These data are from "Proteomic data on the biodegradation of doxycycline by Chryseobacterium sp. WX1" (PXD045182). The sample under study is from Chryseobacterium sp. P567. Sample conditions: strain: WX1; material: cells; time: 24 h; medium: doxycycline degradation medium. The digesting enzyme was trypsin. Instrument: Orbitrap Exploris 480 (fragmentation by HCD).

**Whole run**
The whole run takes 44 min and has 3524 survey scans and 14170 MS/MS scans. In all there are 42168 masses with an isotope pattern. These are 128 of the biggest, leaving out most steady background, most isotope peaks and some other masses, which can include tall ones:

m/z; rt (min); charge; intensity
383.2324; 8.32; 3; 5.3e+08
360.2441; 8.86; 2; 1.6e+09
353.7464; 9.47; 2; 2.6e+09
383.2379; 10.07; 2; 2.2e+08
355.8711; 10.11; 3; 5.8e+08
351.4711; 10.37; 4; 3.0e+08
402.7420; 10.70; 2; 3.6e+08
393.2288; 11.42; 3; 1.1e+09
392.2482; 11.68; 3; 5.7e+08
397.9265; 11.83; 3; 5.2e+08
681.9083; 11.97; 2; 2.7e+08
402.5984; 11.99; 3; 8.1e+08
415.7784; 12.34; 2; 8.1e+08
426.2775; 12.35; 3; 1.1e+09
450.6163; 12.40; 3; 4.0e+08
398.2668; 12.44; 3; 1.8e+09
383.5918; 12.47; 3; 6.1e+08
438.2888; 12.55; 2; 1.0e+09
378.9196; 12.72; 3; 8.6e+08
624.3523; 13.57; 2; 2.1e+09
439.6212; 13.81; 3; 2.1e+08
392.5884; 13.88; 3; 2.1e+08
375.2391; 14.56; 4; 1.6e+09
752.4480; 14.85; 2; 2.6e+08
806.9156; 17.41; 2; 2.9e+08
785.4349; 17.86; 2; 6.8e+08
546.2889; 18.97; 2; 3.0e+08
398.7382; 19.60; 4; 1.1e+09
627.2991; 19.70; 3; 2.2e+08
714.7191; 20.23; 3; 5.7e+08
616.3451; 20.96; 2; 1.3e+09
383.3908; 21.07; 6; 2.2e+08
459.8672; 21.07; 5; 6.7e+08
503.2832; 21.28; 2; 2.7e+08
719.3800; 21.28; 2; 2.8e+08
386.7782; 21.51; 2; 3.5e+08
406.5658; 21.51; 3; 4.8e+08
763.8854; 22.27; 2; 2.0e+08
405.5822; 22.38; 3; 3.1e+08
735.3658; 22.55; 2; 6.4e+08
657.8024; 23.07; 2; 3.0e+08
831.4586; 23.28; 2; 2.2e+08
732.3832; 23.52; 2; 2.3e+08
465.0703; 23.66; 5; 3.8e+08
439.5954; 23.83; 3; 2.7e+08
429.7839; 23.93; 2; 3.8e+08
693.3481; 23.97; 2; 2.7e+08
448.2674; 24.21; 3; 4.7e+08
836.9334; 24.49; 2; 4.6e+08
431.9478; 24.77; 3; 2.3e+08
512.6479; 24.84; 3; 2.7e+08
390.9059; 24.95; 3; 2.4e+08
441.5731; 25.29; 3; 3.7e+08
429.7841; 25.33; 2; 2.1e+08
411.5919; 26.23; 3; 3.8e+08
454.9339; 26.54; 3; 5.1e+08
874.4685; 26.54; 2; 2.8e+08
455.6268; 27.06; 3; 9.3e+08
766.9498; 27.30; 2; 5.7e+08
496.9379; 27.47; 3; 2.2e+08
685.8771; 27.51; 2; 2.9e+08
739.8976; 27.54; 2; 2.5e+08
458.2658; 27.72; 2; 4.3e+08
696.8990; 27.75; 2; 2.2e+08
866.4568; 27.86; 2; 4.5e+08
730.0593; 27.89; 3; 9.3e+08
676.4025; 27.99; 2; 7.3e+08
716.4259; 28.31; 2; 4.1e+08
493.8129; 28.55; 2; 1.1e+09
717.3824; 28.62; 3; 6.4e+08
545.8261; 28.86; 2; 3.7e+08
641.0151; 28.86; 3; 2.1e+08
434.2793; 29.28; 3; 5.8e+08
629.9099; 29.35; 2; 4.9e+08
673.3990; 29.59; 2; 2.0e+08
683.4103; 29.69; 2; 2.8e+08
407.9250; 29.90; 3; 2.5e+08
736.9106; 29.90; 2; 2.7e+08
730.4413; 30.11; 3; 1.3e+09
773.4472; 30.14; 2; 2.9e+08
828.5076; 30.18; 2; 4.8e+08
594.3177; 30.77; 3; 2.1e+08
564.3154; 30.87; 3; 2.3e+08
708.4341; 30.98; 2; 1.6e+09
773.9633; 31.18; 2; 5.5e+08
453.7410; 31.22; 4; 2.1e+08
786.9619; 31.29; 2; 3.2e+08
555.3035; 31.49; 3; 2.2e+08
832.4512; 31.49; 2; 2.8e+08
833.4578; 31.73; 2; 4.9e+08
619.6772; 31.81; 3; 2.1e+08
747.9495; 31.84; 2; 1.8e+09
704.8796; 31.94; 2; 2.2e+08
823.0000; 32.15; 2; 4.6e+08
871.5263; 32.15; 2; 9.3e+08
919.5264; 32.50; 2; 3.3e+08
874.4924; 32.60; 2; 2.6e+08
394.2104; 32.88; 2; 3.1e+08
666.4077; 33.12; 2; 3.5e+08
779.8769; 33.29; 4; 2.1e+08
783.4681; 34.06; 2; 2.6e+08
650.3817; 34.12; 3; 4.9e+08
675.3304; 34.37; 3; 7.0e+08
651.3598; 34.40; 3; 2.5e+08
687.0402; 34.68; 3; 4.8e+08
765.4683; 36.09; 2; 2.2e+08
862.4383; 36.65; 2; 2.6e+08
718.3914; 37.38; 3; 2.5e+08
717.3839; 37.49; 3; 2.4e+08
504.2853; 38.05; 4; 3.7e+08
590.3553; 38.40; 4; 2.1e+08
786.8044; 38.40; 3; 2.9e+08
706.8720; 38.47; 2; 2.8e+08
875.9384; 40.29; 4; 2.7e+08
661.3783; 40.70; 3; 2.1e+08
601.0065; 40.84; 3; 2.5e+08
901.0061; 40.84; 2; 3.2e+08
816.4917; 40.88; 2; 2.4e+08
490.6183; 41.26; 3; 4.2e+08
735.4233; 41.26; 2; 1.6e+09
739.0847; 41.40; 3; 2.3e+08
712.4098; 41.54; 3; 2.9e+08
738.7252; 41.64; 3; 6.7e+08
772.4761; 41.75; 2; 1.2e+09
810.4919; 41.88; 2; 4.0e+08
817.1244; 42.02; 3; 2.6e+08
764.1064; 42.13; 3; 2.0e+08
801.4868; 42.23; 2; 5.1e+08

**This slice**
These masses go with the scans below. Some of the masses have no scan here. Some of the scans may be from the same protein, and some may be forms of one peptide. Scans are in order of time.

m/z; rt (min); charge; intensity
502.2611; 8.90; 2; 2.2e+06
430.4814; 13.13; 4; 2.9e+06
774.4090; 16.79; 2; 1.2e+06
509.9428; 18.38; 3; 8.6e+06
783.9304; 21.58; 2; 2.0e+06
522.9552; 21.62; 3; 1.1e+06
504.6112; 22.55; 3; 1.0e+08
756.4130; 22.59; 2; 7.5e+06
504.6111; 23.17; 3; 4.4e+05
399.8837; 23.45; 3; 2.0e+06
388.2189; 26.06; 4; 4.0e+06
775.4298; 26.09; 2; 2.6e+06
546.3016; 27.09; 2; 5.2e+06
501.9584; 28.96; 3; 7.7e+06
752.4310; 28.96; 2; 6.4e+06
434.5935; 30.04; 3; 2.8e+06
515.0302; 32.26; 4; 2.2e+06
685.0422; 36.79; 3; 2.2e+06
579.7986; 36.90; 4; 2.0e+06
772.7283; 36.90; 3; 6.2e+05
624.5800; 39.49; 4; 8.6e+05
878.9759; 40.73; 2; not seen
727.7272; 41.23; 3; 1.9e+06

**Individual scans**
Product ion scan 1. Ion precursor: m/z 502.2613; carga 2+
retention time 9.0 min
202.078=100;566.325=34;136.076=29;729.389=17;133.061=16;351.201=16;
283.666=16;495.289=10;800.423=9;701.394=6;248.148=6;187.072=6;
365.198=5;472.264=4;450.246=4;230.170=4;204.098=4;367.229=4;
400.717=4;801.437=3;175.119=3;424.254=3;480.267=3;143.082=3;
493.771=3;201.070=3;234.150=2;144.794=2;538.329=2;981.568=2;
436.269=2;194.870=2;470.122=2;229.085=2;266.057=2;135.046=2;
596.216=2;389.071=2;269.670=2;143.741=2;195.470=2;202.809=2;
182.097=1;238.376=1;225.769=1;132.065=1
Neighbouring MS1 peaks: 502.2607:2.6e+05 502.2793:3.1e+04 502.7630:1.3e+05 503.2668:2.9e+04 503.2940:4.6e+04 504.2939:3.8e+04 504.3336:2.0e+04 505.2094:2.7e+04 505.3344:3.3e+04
Proposed peptide: [TMT6plex]-HGAAYAAN, probability 99%
Labelled peaks: 566.325 is b4 | 136.076 is immonium Y | 729.389 is b5 | 133.061 is y1 | 283.666 is b4^2+ | 495.289 is b3 | 800.423 is b6 | 701.394 is a5 | 187.072 is y2-NH3 | 365.198 is b5^2+ | 230.170 is cleaved tag | 204.098 is y2 | 367.229 is b1 | 400.717 is b6^2+ | 424.254 is b2 | 143.082 is int(AA) | 538.329 is a4

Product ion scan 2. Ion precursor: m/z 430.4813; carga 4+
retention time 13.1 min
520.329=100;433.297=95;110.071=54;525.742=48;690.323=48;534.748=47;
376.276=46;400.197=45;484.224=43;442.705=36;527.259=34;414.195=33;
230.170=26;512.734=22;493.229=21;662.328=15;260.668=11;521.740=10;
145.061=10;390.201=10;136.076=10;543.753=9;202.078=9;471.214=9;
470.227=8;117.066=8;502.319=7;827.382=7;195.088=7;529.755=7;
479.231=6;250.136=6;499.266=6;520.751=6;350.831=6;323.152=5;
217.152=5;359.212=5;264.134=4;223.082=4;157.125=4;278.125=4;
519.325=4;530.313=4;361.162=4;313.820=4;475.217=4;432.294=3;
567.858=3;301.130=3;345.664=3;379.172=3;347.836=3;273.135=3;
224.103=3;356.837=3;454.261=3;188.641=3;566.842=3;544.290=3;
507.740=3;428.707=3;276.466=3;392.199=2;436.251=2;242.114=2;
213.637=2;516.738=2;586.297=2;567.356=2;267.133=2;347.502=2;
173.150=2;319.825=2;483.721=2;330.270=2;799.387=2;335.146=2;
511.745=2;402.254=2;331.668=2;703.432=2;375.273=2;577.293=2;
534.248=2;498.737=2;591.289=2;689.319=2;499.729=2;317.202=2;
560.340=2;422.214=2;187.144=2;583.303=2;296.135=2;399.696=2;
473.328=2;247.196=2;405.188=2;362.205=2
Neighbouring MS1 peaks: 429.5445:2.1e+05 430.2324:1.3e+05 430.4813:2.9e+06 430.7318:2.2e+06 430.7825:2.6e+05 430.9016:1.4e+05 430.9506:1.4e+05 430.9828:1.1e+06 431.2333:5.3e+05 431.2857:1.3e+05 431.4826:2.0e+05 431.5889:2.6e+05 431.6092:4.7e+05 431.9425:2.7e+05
Proposed peptide: [TMT6plex]-C[Carbamidomethyl]HYHGTTISGK[TMT6plex], probability 99%
Labelled peaks: 520.329 is y3 | 433.297 is y2 | 110.071 is immonium H | 690.323 is b3 | 534.748 is b7-H2O^2+ | 376.276 is y1 | 484.224 is b6-H2O^2+ | 442.705 is b5^2+ | 527.259 is b2 | 414.195 is b4^2+ | 230.170 is cleaved tag | 493.229 is b6^2+ | 662.328 is a3 | 260.668 is y3^2+ | 145.061 is int(SG) | 390.201 is b1 | 136.076 is immonium Y | 543.753 is b7^2+ | 117.066 is int(SG-CO) | 502.319 is y3-H2O | 827.382 is b4 | 195.088 is int(HG) | 499.266 is a2 | 217.152 is y2^2+ | 264.134 is b2^2+ | 278.125 is int(HGT-H2O) | 301.130 is int(HY) | 345.664 is b3^2+ | 273.135 is int(HY-CO) | 188.641 is y1^2+ | 276.466 is b4^3+ | 799.387 is a4 | 591.289 is b8-H2O^2+ | 296.135 is int(HGT) | 405.188 is b4-H2O^2+ | 362.205 is a1

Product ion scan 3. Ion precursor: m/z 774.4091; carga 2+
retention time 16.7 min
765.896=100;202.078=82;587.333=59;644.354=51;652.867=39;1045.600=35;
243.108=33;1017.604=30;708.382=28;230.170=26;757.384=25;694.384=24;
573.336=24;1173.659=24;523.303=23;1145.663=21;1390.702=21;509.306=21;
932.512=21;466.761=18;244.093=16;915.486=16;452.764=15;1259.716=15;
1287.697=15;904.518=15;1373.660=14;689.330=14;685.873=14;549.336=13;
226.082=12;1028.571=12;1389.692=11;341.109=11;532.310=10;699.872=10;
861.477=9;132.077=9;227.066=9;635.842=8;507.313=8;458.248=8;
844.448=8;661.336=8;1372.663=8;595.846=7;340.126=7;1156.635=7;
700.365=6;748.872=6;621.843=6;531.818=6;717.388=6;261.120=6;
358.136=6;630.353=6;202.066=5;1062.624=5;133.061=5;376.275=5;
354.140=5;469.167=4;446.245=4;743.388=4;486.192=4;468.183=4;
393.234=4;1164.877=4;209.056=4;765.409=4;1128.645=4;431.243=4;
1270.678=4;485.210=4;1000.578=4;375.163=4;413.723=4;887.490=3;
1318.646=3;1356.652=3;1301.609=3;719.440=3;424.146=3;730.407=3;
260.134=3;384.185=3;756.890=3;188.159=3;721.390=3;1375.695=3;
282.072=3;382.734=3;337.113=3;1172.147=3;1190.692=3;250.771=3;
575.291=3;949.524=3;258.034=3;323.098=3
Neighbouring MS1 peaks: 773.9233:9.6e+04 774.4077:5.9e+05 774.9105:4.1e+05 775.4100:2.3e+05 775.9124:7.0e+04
Proposed peptide: [TMT6plex]-YRPTNALQNQN, probability 99%
Labelled peaks: 765.896 is precursor-NH3^2+ | 587.333 is b8^2+ | 644.354 is b9^2+ | 1045.600 is b7 | 243.108 is y2-H2O | 1017.604 is a7 | 708.382 is b10^2+ | 230.170 is cleaved tag | 1173.659 is b8 | 523.303 is b7^2+ | 1145.663 is a8 | 932.512 is b6 | 466.761 is b6^2+ | 244.093 is y2-NH3 | 915.486 is b6-NH3 | 1287.697 is b9 | 904.518 is a6 | 549.336 is b2 | 1028.571 is b7-NH3 | 532.310 is b2-NH3 | 699.872 is b10-NH3^2+ | 861.477 is b5 | 635.842 is b9-NH3^2+ | 458.248 is b6-NH3^2+ | 844.448 is b5-NH3 | 1156.635 is b8-NH3 | 261.120 is y2 | 358.136 is y3-NH3 | 133.061 is y1 | 486.192 is y4-NH3 | 393.234 is b1 | 765.409 is precursor-H2O^2+ | 431.243 is b5^2+ | 1270.678 is b9-NH3 | 485.210 is y4-H2O | 375.163 is y3 | 730.407 is b4-NH3 | 384.185 is int(PTNA)

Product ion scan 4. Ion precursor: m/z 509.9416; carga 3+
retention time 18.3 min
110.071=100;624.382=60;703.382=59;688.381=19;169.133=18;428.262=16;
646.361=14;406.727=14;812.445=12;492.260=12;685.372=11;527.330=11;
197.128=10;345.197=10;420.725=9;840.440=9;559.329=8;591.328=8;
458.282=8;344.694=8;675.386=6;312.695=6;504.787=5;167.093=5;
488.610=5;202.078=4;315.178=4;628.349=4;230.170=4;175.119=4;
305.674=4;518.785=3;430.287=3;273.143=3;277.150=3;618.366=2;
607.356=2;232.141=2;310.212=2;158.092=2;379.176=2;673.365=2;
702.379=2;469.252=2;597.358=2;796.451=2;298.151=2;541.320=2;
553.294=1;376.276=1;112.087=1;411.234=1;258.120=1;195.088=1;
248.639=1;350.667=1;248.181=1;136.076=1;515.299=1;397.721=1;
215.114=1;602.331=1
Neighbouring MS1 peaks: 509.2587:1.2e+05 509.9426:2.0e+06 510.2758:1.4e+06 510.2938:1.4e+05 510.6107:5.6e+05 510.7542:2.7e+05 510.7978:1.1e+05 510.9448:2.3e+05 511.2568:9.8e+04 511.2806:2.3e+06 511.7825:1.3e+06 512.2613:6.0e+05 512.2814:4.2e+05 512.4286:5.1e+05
Proposed peptide: [TMT6plex]-DITSGHPVIM[Oxidation]GR, probability 99%
Labelled peaks: 110.071 is immonium H | 624.382 is y6-CH4SO | 703.382 is b5 | 688.381 is y6 | 169.133 is int(PV-CO) | 428.262 is y4-CH4SO | 646.361 is b4 | 812.445 is a6 | 492.260 is y4 | 685.372 is b5-H2O | 527.330 is y5-CH4SO | 197.128 is int(PV) | 345.197 is b1 | 420.725 is b6^2+ | 840.440 is b6 | 559.329 is b3 | 591.328 is y5 | 458.282 is b2 | 344.694 is y6^2+ | 675.386 is a5 | 312.695 is y6-CH4SO^2+ | 167.093 is int(GH-CO) | 488.610 is precursor-CH4SO^3+ | 315.178 is y3-CH4SO | 628.349 is b4-H2O | 230.170 is cleaved tag | 175.119 is y1 | 518.785 is b8^2+ | 430.287 is a2 | 618.366 is a4 | 232.141 is y2 | 310.212 is int(PVI) | 158.092 is y1-NH3 | 379.176 is y3 | 469.252 is b7^2+ | 541.320 is b3-H2O | 112.087 is immonium R-NH3 | 195.088 is int(GH) | 215.114 is y2-NH3

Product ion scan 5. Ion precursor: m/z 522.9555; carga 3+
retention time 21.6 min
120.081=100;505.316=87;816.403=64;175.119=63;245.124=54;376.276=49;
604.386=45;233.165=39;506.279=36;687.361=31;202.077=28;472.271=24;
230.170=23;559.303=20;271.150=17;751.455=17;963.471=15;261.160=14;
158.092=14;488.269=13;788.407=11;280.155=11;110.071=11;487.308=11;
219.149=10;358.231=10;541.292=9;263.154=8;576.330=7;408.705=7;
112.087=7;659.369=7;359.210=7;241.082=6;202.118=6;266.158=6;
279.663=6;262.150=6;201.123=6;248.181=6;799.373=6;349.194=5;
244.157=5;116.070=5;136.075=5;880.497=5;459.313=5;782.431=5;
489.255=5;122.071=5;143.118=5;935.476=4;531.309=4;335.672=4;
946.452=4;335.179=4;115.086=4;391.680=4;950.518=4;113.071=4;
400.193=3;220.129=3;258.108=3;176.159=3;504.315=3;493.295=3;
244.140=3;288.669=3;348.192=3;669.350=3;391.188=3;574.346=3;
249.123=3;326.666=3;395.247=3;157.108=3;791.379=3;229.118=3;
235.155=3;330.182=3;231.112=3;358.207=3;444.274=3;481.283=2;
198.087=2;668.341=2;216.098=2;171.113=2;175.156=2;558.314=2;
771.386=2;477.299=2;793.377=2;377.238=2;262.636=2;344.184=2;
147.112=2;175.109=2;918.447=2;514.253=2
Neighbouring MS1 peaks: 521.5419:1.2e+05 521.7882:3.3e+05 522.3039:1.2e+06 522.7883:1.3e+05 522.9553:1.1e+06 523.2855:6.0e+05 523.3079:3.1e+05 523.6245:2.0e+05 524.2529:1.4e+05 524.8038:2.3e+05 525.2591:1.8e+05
Proposed peptide: [TMT6plex]-QNSQEFVEK[TMT6plex], probability 99%
Labelled peaks: 120.081 is immonium F | 505.316 is y2 | 816.403 is b5 | 376.276 is y1 | 604.386 is y3 | 687.361 is b4 | 472.271 is b2 | 230.170 is cleaved tag | 559.303 is b3 | 751.455 is y4 | 963.471 is b6 | 788.407 is a5 | 487.308 is y2-H2O | 358.231 is b1 | 541.292 is b3-H2O | 659.369 is a4 | 201.123 is int(VE-CO) | 799.373 is b5-NH3 | 244.157 is y2-H2O^2+ | 880.497 is y5 | 935.476 is a6 | 531.309 is a3 | 946.452 is b6-NH3 | 258.108 is int(QE) | 669.350 is b4-H2O | 229.118 is int(VE) | 444.274 is a2 | 198.087 is int(SQ-H2O) | 216.098 is int(SQ)

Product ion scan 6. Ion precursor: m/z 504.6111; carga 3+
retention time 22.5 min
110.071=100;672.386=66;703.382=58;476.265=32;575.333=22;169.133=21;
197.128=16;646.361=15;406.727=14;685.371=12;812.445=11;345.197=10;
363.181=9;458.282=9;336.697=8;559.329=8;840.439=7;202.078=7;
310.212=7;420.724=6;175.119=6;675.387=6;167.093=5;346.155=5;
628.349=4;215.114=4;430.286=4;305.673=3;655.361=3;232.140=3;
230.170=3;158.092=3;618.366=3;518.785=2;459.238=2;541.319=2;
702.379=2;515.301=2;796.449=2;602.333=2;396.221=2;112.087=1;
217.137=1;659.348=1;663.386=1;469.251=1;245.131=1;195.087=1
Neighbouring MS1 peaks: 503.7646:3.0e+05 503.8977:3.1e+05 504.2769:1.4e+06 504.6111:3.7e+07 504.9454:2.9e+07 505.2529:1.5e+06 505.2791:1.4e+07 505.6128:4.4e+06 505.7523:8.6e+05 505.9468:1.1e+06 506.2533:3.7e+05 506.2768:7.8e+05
Relative to scan 4, this peptide measures about 15.99 Da lighter. Recurring here: that scan's b4, b5, b6, b6^2+, b7^2+, b8^2+, y1 and y2. Moved by the same mass, divided by the ion's charge: scan 4's y3 to 363.181, y4 to 476.265, y5 to 575.333, y6 to 672.386, y6^2+ to 336.697.
Proposed peptide: [TMT6plex]-DITSGHPVIMGR, probability 99%
Labelled peaks: 110.071 is immonium H | 672.386 is y6 | 703.382 is b5 | 476.265 is y4 | 575.333 is y5 | 169.133 is int(PV-CO) | 197.128 is int(PV) | 646.361 is b4 | 685.371 is b5-H2O | 812.445 is a6 | 345.197 is b1 | 363.181 is y3 | 458.282 is b2 | 336.697 is y6^2+ | 559.329 is b3 | 840.439 is b6 | 310.212 is int(PVI) | 420.724 is b6^2+ | 175.119 is y1 | 675.387 is a5 | 167.093 is int(GH-CO) | 346.155 is y3-NH3 | 628.349 is b4-H2O | 215.114 is y2-NH3 | 430.286 is a2 | 655.361 is y6-NH3 | 232.140 is y2 | 230.170 is cleaved tag | 158.092 is y1-NH3 | 618.366 is a4 | 518.785 is b8^2+ | 459.238 is y4-NH3 | 541.319 is b3-H2O | 112.087 is immonium R-NH3 | 217.137 is int(IM-CO) | 469.251 is b7^2+ | 245.131 is int(IM) | 195.087 is int(GH)

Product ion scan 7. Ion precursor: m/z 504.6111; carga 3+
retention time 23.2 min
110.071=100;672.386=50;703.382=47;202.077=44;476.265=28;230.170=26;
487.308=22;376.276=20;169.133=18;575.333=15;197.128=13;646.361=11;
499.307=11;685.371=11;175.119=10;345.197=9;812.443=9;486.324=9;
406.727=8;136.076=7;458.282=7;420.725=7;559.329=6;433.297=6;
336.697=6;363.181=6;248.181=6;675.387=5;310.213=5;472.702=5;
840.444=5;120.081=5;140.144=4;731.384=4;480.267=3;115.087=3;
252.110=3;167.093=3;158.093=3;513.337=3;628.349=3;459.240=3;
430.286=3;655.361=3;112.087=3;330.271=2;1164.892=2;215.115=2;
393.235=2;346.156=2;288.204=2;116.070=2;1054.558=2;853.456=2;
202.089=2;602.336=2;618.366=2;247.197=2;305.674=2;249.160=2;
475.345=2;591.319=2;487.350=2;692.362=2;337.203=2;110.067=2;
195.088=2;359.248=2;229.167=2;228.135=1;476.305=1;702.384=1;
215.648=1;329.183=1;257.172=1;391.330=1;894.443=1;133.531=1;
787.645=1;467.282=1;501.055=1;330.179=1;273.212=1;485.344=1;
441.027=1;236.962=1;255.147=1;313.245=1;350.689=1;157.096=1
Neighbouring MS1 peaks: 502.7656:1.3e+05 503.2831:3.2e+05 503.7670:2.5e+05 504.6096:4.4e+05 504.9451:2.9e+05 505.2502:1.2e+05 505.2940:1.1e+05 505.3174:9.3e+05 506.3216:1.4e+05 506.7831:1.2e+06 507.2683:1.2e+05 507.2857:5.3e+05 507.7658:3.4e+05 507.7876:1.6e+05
The same precursor as scan 6. The peaks in common include scan 6's b6, b6^2+, y1, y3, y4, y5, y6 and y6^2+.
Proposed peptide: [TMT6plex]-DITSGHPVIMGR, probability 99%
Labelled peaks: 110.071 is immonium H | 672.386 is y6 | 703.382 is b5 | 476.265 is y4 | 230.170 is cleaved tag | 169.133 is int(PV-CO) | 575.333 is y5 | 197.128 is int(PV) | 646.361 is b4 | 685.371 is b5-H2O | 175.119 is y1 | 345.197 is b1 | 812.443 is a6 | 458.282 is b2 | 420.725 is b6^2+ | 559.329 is b3 | 336.697 is y6^2+ | 363.181 is y3 | 675.387 is a5 | 310.213 is int(PVI) | 840.444 is b6 | 167.093 is int(GH-CO) | 158.093 is y1-NH3 | 628.349 is b4-H2O | 459.240 is y4-NH3 | 430.286 is a2 | 655.361 is y6-NH3 | 112.087 is immonium R-NH3 | 215.115 is y2-NH3 | 346.156 is y3-NH3 | 618.366 is a4 | 195.088 is int(GH)

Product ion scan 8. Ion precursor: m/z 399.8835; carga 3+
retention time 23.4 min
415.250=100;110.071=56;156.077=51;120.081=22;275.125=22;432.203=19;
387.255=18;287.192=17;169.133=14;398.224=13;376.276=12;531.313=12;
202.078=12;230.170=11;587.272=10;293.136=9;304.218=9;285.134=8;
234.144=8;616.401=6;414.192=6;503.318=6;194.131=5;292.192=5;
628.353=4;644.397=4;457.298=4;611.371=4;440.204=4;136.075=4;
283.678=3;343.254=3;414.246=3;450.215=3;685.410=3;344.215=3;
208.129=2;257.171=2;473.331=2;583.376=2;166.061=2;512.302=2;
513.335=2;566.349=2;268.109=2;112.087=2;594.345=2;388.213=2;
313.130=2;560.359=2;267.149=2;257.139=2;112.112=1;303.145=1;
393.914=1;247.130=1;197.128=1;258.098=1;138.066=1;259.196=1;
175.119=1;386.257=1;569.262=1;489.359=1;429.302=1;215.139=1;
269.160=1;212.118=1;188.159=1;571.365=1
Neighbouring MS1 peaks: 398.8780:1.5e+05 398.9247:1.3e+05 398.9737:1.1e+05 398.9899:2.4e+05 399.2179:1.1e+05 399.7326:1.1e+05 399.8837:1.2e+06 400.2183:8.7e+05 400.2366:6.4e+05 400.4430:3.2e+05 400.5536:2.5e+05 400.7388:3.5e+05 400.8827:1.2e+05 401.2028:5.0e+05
Proposed peptide: [TMT6plex]-GQPVFFHH, probability 99%
Labelled peaks: 415.250 is b2 | 110.071 is immonium H | 156.077 is y1 | 120.081 is immonium F | 275.125 is y2-H2O | 432.203 is int(FFH) | 387.255 is a2 | 287.192 is b1 | 169.133 is int(PV-CO) | 398.224 is b2-NH3 | 230.170 is cleaved tag | 587.272 is y4 | 293.136 is y2 | 285.134 is int(FH) | 611.371 is b4 | 440.204 is y3 | 583.376 is a4 | 512.302 is b3 | 594.345 is b4-NH3 | 257.139 is int(FH-CO) | 197.128 is int(PV) | 138.066 is y1-H2O | 259.196 is a1 | 569.262 is y4-H2O

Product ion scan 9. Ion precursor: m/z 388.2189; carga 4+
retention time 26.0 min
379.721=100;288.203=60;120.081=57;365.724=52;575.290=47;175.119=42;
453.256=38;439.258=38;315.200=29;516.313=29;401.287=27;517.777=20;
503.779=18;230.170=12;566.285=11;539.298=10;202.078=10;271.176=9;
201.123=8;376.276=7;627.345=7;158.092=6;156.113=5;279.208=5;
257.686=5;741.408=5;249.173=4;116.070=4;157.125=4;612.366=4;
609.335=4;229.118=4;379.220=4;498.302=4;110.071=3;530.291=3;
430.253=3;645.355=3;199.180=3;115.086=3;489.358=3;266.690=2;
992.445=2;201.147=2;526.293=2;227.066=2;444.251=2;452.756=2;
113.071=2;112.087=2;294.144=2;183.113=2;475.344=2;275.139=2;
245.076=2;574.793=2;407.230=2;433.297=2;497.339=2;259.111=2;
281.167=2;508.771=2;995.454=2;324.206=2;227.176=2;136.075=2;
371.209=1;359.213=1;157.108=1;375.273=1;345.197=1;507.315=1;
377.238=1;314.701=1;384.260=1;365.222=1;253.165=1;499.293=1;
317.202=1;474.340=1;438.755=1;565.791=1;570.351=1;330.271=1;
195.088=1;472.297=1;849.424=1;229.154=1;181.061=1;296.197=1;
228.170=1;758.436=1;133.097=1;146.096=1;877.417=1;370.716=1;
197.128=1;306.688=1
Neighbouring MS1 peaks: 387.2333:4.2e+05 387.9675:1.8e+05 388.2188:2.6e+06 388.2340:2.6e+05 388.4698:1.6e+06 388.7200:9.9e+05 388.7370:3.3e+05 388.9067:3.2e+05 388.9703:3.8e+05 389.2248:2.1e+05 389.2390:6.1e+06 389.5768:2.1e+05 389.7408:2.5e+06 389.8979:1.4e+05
Proposed peptide: [TMT6plex]-KRDEFEDLLR, probability 95%
Labelled peaks: 379.721 is b4^2+ | 288.203 is y2 | 120.081 is immonium F | 575.290 is b7^2+ | 175.119 is y1 | 453.256 is b5^2+ | 315.200 is b3^2+ | 516.313 is y4 | 401.287 is y3 | 517.777 is b6^2+ | 230.170 is cleaved tag | 566.285 is b7-H2O^2+ | 271.176 is y2-NH3 | 201.123 is int(DL-CO) | 627.345 is y5-H2O | 158.092 is y1-NH3 | 257.686 is b2^2+ | 741.408 is b4-NH3 | 249.173 is b2-NH3^2+ | 612.366 is b3-NH3 | 229.118 is int(DL) | 498.302 is y4-H2O | 645.355 is y5 | 199.180 is int(LL-CO) | 201.147 is y3^2+ | 227.066 is int(DE-H2O) | 444.251 is b5-H2O^2+ | 112.087 is immonium R-NH3 | 245.076 is int(DE) | 497.339 is b2-NH3 | 508.771 is b6-H2O^2+ | 227.176 is int(LL) | 371.209 is b4-NH3^2+ | 157.108 is y1-H2O | 384.260 is y3-NH3 | 330.271 is a1 | 758.436 is b4 | 370.716 is b4-H2O^2+ | 306.688 is b3-NH3^2+

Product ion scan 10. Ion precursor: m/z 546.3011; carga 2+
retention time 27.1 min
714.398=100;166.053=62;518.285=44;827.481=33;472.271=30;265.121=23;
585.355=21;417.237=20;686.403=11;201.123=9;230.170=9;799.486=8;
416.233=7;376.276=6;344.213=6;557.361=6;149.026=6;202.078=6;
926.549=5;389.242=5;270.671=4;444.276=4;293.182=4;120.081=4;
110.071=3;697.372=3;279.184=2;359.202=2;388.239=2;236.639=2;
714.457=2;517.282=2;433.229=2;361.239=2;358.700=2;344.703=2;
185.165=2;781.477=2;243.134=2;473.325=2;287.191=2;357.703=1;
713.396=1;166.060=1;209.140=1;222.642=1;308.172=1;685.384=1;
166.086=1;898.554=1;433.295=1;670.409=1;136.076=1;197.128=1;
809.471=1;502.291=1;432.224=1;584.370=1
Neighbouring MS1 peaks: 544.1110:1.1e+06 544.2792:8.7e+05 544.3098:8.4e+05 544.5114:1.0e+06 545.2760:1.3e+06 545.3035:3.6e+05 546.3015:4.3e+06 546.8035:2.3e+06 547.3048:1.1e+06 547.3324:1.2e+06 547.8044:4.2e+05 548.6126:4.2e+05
Proposed peptide: [TMT6plex]-NQIEIVM[Oxidation], probability 90%
Labelled peaks: 714.398 is b4 | 166.053 is y1 | 827.481 is b5 | 472.271 is b2 | 265.121 is y2 | 585.355 is b3 | 686.403 is a4 | 201.123 is y2-CH4SO | 230.170 is cleaved tag | 799.486 is a5 | 344.213 is b1 | 557.361 is a3 | 926.549 is b6 | 444.276 is a2 | 697.372 is b4-NH3 | 243.134 is int(IE) | 898.554 is a6 | 809.471 is b5-H2O

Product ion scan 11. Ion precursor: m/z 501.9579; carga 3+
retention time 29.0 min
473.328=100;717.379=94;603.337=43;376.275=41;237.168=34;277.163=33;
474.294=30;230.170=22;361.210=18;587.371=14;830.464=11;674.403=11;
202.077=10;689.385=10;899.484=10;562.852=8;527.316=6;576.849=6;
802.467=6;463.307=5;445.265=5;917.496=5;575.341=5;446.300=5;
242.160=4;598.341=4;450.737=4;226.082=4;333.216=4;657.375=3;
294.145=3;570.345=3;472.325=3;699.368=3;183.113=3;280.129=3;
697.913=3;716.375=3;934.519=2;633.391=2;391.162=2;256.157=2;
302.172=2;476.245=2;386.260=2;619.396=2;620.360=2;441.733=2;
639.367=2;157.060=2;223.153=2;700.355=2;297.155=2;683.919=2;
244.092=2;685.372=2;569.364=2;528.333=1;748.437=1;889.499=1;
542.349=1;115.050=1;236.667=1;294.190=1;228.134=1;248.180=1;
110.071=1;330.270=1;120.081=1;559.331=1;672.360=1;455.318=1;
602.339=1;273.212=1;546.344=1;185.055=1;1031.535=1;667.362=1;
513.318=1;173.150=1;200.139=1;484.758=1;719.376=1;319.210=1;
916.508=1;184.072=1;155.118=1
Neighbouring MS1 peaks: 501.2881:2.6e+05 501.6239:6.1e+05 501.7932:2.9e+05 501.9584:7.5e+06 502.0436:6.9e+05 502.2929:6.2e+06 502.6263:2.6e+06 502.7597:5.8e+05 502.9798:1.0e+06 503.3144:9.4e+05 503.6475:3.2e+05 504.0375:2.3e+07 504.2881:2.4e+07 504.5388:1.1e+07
Proposed peptide: [TMT6plex]-MIENLSNPK[TMT6plex], probability 99%
Labelled peaks: 473.328 is y2 | 717.379 is b4 | 603.337 is b3 | 376.275 is y1 | 237.168 is y2^2+ | 474.294 is b2 | 230.170 is cleaved tag | 361.210 is b1 | 587.371 is y3 | 830.464 is b5 | 674.403 is y4 | 689.385 is a4 | 899.484 is b6-H2O | 802.467 is a5 | 917.496 is b6 | 575.341 is a3 | 446.300 is a2 | 226.082 is int(EN-H2O) | 333.216 is a1 | 657.375 is y4-NH3 | 570.345 is y3-NH3 | 699.368 is b4-H2O | 700.355 is b4-NH3 | 244.092 is int(EN) | 569.364 is y3-H2O | 889.499 is a6 | 294.190 is y3^2+ | 228.134 is int(NL) | 455.318 is y2-H2O | 1031.535 is b7 | 200.139 is int(NL-CO)

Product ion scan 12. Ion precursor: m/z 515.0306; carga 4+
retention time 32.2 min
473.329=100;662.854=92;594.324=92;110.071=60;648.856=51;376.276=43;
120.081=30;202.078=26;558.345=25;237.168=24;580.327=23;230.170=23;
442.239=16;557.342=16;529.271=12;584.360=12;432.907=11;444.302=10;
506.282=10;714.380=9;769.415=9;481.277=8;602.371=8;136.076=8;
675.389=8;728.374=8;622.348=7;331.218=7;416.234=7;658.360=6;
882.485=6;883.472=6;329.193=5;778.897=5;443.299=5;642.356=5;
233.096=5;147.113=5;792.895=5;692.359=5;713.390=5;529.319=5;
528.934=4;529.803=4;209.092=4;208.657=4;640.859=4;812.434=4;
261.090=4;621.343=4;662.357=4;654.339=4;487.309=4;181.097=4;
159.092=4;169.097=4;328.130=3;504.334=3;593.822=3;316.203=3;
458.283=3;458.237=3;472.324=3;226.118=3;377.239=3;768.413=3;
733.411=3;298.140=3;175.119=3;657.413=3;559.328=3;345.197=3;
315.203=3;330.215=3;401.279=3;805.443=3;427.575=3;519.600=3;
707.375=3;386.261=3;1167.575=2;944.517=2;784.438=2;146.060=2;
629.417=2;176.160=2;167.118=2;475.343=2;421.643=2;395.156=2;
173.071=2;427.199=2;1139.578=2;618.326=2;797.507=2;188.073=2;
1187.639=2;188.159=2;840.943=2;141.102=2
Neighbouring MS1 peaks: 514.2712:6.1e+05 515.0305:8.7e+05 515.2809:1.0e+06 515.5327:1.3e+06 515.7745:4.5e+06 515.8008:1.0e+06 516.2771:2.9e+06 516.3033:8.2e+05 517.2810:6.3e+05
Proposed peptide: [TMT6plex]-FEWIRPEHMEPK[TMT6plex], probability 99%
Labelled peaks: 473.329 is y2 | 662.854 is b8^2+ | 594.324 is b7^2+ | 110.071 is immonium H | 376.276 is y1 | 120.081 is immonium F | 237.168 is y2^2+ | 230.170 is cleaved tag | 442.239 is b8^3+ | 584.360 is y3-H2O | 506.282 is b2 | 481.277 is b5^2+ | 602.371 is y3 | 728.374 is b9^2+ | 233.096 is int(ME-CO) | 792.895 is b10^2+ | 692.359 is b3 | 528.934 is b10^3+ | 529.803 is b6^2+ | 261.090 is int(ME) | 654.339 is b8-NH3^2+ | 159.092 is immonium W | 377.239 is b1 | 733.411 is y4 | 805.443 is b4 | 944.517 is b5-NH3 | 618.326 is y8-NH3^2+ | 1187.639 is b7 | 840.943 is y11^2+

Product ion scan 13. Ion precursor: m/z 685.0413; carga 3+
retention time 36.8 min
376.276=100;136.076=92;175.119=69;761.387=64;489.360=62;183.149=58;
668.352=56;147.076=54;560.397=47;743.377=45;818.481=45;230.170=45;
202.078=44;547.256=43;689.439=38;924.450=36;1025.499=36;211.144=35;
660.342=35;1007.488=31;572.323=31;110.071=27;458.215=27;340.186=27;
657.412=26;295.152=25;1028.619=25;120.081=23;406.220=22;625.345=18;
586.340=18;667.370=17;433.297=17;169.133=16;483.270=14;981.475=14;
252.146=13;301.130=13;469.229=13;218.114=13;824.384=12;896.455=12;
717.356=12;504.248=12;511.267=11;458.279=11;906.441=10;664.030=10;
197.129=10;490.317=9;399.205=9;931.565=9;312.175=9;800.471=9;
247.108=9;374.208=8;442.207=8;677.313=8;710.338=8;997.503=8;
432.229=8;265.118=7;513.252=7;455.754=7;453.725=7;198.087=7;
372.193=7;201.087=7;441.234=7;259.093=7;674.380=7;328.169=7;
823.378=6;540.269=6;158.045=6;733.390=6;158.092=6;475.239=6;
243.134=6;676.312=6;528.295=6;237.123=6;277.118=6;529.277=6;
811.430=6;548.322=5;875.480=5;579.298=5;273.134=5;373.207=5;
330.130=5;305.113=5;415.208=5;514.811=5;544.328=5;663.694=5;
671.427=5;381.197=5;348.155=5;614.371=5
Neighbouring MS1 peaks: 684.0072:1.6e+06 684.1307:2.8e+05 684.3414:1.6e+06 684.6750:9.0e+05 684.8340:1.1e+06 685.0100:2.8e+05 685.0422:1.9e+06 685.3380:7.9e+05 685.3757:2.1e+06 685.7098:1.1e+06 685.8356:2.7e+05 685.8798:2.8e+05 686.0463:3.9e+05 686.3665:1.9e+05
Proposed peptide: [TMT6plex]-SN[Deamidated]DLTYTPIEEAIK[TMT6plex], probability 95%
Labelled peaks: 376.276 is y1 | 136.076 is immonium Y | 761.387 is b5 | 489.360 is y2 | 183.149 is int(PI-CO) | 560.397 is y3 | 743.377 is b5-H2O | 818.481 is y5 | 230.170 is cleaved tag | 547.256 is b3 | 689.439 is y4 | 924.450 is b6 | 1025.499 is b7 | 211.144 is int(PI) | 660.342 is b4 | 1007.488 is b7-H2O | 340.186 is int(PIE) | 1028.619 is y7 | 469.229 is int(PIEE) | 896.455 is a6 | 906.441 is b6-H2O | 931.565 is y6 | 800.471 is y5-H2O | 247.108 is int(TY-H2O) | 997.503 is a7 | 432.229 is b2 | 265.118 is int(TY) | 201.087 is int(EA) | 441.234 is int(TPIE) | 259.093 is int(EE) | 540.269 is int(PIEEA) | 733.390 is a5 | 243.134 is int(IE) | 237.123 is int(TY-CO) | 330.130 is int(EEA) | 514.811 is y7^2+ | 671.427 is y4-H2O

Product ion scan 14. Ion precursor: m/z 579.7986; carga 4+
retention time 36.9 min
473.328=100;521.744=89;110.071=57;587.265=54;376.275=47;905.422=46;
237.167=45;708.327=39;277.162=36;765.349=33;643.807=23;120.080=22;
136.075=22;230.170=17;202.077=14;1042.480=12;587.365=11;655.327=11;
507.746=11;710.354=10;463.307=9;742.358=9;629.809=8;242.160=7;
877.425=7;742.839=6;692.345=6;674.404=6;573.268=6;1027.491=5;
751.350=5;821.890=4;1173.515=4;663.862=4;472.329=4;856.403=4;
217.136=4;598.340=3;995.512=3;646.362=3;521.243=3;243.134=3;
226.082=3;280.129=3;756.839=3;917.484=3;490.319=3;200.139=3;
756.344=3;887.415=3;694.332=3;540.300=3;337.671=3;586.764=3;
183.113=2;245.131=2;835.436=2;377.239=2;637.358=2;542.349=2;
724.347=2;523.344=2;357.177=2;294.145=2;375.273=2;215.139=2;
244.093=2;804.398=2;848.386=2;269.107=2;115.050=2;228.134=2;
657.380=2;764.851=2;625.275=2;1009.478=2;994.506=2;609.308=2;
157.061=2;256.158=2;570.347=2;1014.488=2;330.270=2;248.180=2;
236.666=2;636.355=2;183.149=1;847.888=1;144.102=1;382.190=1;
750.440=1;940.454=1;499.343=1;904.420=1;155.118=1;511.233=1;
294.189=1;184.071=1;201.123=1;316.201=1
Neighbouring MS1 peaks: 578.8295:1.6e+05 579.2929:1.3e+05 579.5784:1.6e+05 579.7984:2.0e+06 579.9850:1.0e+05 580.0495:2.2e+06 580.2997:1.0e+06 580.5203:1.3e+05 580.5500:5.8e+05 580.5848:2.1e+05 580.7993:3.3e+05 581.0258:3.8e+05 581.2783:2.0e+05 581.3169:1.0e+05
Compared with scan 11, this peptide measures about 812.31 Da heavier. Recurring here: scan 11's y1, y2, y2^2+, y3, y3^2+ and y4. Shifted by that mass: scan 11's b1 to 1173.515 (b7 here).
Proposed peptide: [TMT6plex]-FYDSYHMIENLSNPK[TMT6plex], probability 99%
Labelled peaks: 473.328 is y2 | 521.744 is b6^2+ | 110.071 is immonium H | 587.265 is b7^2+ | 376.275 is y1 | 905.422 is b5 | 237.167 is y2^2+ | 708.327 is b9^2+ | 765.349 is b10^2+ | 643.807 is b8^2+ | 120.080 is immonium F | 136.075 is immonium Y | 230.170 is cleaved tag | 1042.480 is b6 | 587.365 is y3 | 655.327 is b3 | 742.358 is b4 | 877.425 is a5 | 674.404 is y4 | 821.890 is b11^2+ | 1173.515 is b7 | 856.403 is b12-H2O^2+ | 217.136 is int(MI-CO) | 243.134 is int(IE) | 226.082 is int(EN-H2O) | 756.839 is b10-NH3^2+ | 200.139 is int(NL-CO) | 756.344 is b10-H2O^2+ | 887.415 is b5-H2O | 540.300 is b2 | 183.113 is int(LS-H2O) | 245.131 is int(MI) | 377.239 is b1 | 724.347 is b4-H2O | 357.177 is int(IEN) | 215.139 is int(IE-CO) | 244.093 is int(EN) | 269.107 is int(HM) | 228.134 is int(NL) | 657.380 is y4-NH3 | 570.347 is y3-NH3 | 1014.488 is a6 | 382.190 is int(HMI) | 511.233 is int(HMIE) | 294.189 is y3^2+ | 201.123 is int(LS)

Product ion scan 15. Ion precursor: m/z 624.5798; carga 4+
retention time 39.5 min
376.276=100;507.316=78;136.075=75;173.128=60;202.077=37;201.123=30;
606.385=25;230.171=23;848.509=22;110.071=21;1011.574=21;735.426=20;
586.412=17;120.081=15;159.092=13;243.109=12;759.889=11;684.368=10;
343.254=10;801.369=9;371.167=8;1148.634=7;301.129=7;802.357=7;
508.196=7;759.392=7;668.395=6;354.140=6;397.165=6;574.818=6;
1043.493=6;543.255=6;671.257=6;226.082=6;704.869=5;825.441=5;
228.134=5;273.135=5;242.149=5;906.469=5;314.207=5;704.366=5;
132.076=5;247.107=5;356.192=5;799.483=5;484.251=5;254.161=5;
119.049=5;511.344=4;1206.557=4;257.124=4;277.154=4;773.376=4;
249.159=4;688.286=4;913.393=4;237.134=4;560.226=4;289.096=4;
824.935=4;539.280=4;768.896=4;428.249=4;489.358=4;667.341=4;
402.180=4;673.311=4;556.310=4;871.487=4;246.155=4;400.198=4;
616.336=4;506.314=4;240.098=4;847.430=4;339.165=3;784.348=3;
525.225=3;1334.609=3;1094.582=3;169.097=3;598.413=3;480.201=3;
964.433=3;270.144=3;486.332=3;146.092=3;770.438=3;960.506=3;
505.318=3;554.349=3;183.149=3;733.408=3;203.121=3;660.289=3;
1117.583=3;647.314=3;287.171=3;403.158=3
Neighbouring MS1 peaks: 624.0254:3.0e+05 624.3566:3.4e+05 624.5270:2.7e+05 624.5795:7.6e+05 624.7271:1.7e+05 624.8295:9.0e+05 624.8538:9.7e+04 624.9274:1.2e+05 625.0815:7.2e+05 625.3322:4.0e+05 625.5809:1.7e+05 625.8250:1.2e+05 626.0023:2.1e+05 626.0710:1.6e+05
Proposed peptide: SLINQQYLQC[Carbamidomethyl]VHYLEVMK[TMT6plex], probability 99%
Labelled peaks: 376.276 is y1 | 507.316 is y2 | 136.075 is immonium Y | 173.128 is a2 | 201.123 is b2 | 606.385 is y3 | 230.171 is cleaved tag | 848.509 is y5 | 110.071 is immonium H | 1011.574 is y6 | 735.426 is y4 | 243.109 is int(NQ) | 759.889 is y10-NH3^2+ | 684.368 is b6 | 371.167 is int(NQQ) | 1148.634 is y7 | 301.129 is int(HY) | 759.392 is y10-H2O^2+ | 397.165 is int(C[Carbamidomethyl]VH) | 574.818 is y7^2+ | 543.255 is int(HYLE) | 704.869 is y9^2+ isotope | 825.441 is y11^2+ isotope | 228.134 is int(IN) | 273.135 is int(HY-CO) | 242.149 is int(LQ) | 906.469 is y12^2+ | 314.207 is b3 | 704.366 is y9^2+ | 356.192 is int(INQ) | 484.251 is int(INQQ) | 254.161 is y2^2+ | 257.124 is int(QQ) | 277.154 is int(YL) | 249.159 is int(YL-CO) | 237.134 is int(VH) | 560.226 is int(C[Carbamidomethyl]VHY) | 289.096 is int(QC[Carbamidomethyl]) | 824.935 is y11^2+ | 539.280 is b5-NH3 | 428.249 is b4 | 667.341 is b6-NH3 | 402.180 is int(LQC[Carbamidomethyl]) | 556.310 is b5 | 400.198 is int(VHY) | 847.430 is b7 | 525.225 is int(QC[Carbamidomethyl]VH) | 960.506 is b8

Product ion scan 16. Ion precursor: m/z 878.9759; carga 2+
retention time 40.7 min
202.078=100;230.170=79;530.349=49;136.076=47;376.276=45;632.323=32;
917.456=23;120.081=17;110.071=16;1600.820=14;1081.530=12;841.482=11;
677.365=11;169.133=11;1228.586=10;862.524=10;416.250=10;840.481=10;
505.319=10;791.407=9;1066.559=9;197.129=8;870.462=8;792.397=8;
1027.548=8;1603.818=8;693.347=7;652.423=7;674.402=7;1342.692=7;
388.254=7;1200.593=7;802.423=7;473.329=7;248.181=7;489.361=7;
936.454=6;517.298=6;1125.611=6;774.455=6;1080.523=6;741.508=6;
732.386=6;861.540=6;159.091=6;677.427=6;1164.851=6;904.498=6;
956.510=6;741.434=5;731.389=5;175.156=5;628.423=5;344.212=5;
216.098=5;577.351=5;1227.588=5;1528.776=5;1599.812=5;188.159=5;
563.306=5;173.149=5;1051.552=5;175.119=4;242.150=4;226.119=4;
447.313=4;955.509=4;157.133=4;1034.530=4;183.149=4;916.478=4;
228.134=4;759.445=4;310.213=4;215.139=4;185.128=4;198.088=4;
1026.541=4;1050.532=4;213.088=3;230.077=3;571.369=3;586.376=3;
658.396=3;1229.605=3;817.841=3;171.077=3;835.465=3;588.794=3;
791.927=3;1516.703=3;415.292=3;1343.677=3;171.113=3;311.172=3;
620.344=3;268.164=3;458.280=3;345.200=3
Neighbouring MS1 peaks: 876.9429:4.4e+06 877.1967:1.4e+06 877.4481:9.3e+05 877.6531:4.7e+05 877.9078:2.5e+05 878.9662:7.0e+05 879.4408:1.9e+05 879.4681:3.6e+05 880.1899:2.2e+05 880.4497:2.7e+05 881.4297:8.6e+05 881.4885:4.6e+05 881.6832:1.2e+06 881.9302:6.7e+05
Proposed peptide: [TMT6plex]-WTDVADYFPGK[TMT6plex], probability 90%
Labelled peaks: 230.170 is cleaved tag | 530.349 is y3 | 136.076 is immonium Y | 376.276 is y1 | 632.323 is b3 | 917.456 is b6 | 120.081 is immonium F | 416.250 is b1 | 840.481 is y5 | 870.462 is precursor-NH3^2+ | 388.254 is a1 | 802.423 is b5 | 517.298 is b2 | 1125.611 is y8 | 1080.523 is b7 | 159.091 is immonium W | 677.427 is y4 | 731.389 is b4 | 1227.588 is b8 | 563.306 is y8^2+ | 955.509 is y6 | 1026.541 is y7

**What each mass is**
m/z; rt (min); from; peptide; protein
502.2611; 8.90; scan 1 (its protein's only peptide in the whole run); [TMT6plex]-HGAAYAAN; Superoxide dismutase (A0A1Z3W7F0) (rests on one peptide)
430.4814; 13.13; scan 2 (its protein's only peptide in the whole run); [TMT6plex]-C[Carbamidomethyl]HYHGTTISGK[TMT6plex]; Peptidyl-prolyl cis-trans isomerase (A0A411DPS7) (rests on one peptide)
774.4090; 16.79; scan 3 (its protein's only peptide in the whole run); [TMT6plex]-YRPTNALQNQN; TonB-dependent receptor (A0A411DR24) (rests on one peptide)
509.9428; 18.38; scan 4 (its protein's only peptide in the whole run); [TMT6plex]-DITSGHPVIM[Oxidation]GR; Dihydrofolate reductase (A0AAD1DWM1) (rests on one peptide)
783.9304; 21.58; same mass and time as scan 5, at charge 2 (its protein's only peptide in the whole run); [TMT6plex]-QNSQEFVEK[TMT6plex]; Cyclic-phosphate processing Receiver domain-containing protein (A0A411DPP4) (rests on one peptide)
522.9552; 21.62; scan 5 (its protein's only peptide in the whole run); [TMT6plex]-QNSQEFVEK[TMT6plex]; Cyclic-phosphate processing Receiver domain-containing protein (A0A411DPP4) (rests on one peptide)
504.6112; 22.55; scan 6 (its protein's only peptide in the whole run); [TMT6plex]-DITSGHPVIMGR; Dihydrofolate reductase (A0AAD1DWM1) (rests on one peptide)
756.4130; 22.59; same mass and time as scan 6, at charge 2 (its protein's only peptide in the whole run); [TMT6plex]-DITSGHPVIMGR; Dihydrofolate reductase (A0AAD1DWM1) (rests on one peptide)
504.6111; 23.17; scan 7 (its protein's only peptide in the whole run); [TMT6plex]-DITSGHPVIMGR; Dihydrofolate reductase (A0AAD1DWM1) (rests on one peptide)
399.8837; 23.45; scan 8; [TMT6plex]-GQPVFFHH; Alpha/beta hydrolase (A0A411DMU1)
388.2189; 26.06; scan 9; [TMT6plex]-KRDEFEDLLR; lysA
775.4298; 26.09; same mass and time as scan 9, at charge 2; [TMT6plex]-KRDEFEDLLR; lysA
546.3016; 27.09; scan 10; [TMT6plex]-NQIEIVM[Oxidation]; lysA
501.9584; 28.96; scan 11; [TMT6plex]-MIENLSNPK[TMT6plex]; lysA
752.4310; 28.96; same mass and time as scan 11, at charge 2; [TMT6plex]-MIENLSNPK[TMT6plex]; lysA
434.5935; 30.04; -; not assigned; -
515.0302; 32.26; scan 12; [TMT6plex]-FEWIRPEHMEPK[TMT6plex]; DinB family protein (A0A411DPV2)
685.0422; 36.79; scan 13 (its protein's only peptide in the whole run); [TMT6plex]-SN[Deamidated]DLTYTPIEEAIK[TMT6plex]; pfkA (rests on one peptide)
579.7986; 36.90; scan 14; [TMT6plex]-FYDSYHMIENLSNPK[TMT6plex]; lysA
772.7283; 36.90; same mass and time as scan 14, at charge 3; [TMT6plex]-FYDSYHMIENLSNPK[TMT6plex]; lysA
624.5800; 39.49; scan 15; SLINQQYLQC[Carbamidomethyl]VHYLEVMK[TMT6plex]; DinB family protein (A0A411DPV2)
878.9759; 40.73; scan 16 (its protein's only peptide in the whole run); [TMT6plex]-WTDVADYFPGK[TMT6plex]; G-D-S-L family lipolytic protein (A0A411DM09) (rests on one peptide)
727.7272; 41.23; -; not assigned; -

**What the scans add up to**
- Scans 9, 10, 11 and 14: 4 peptides of Diaminopimelate decarboxylase (lysA, A0A411DP86, Chryseobacterium indologenes). These scans cover residues 301-315 and 385-401 of its 401 residues.
- Scans 12 and 15: 2 peptides of DinB family protein (EU348_14585, A0A411DPV2, Chryseobacterium indologenes). These scans cover residues 100-111 and 121-138 of its 187 residues.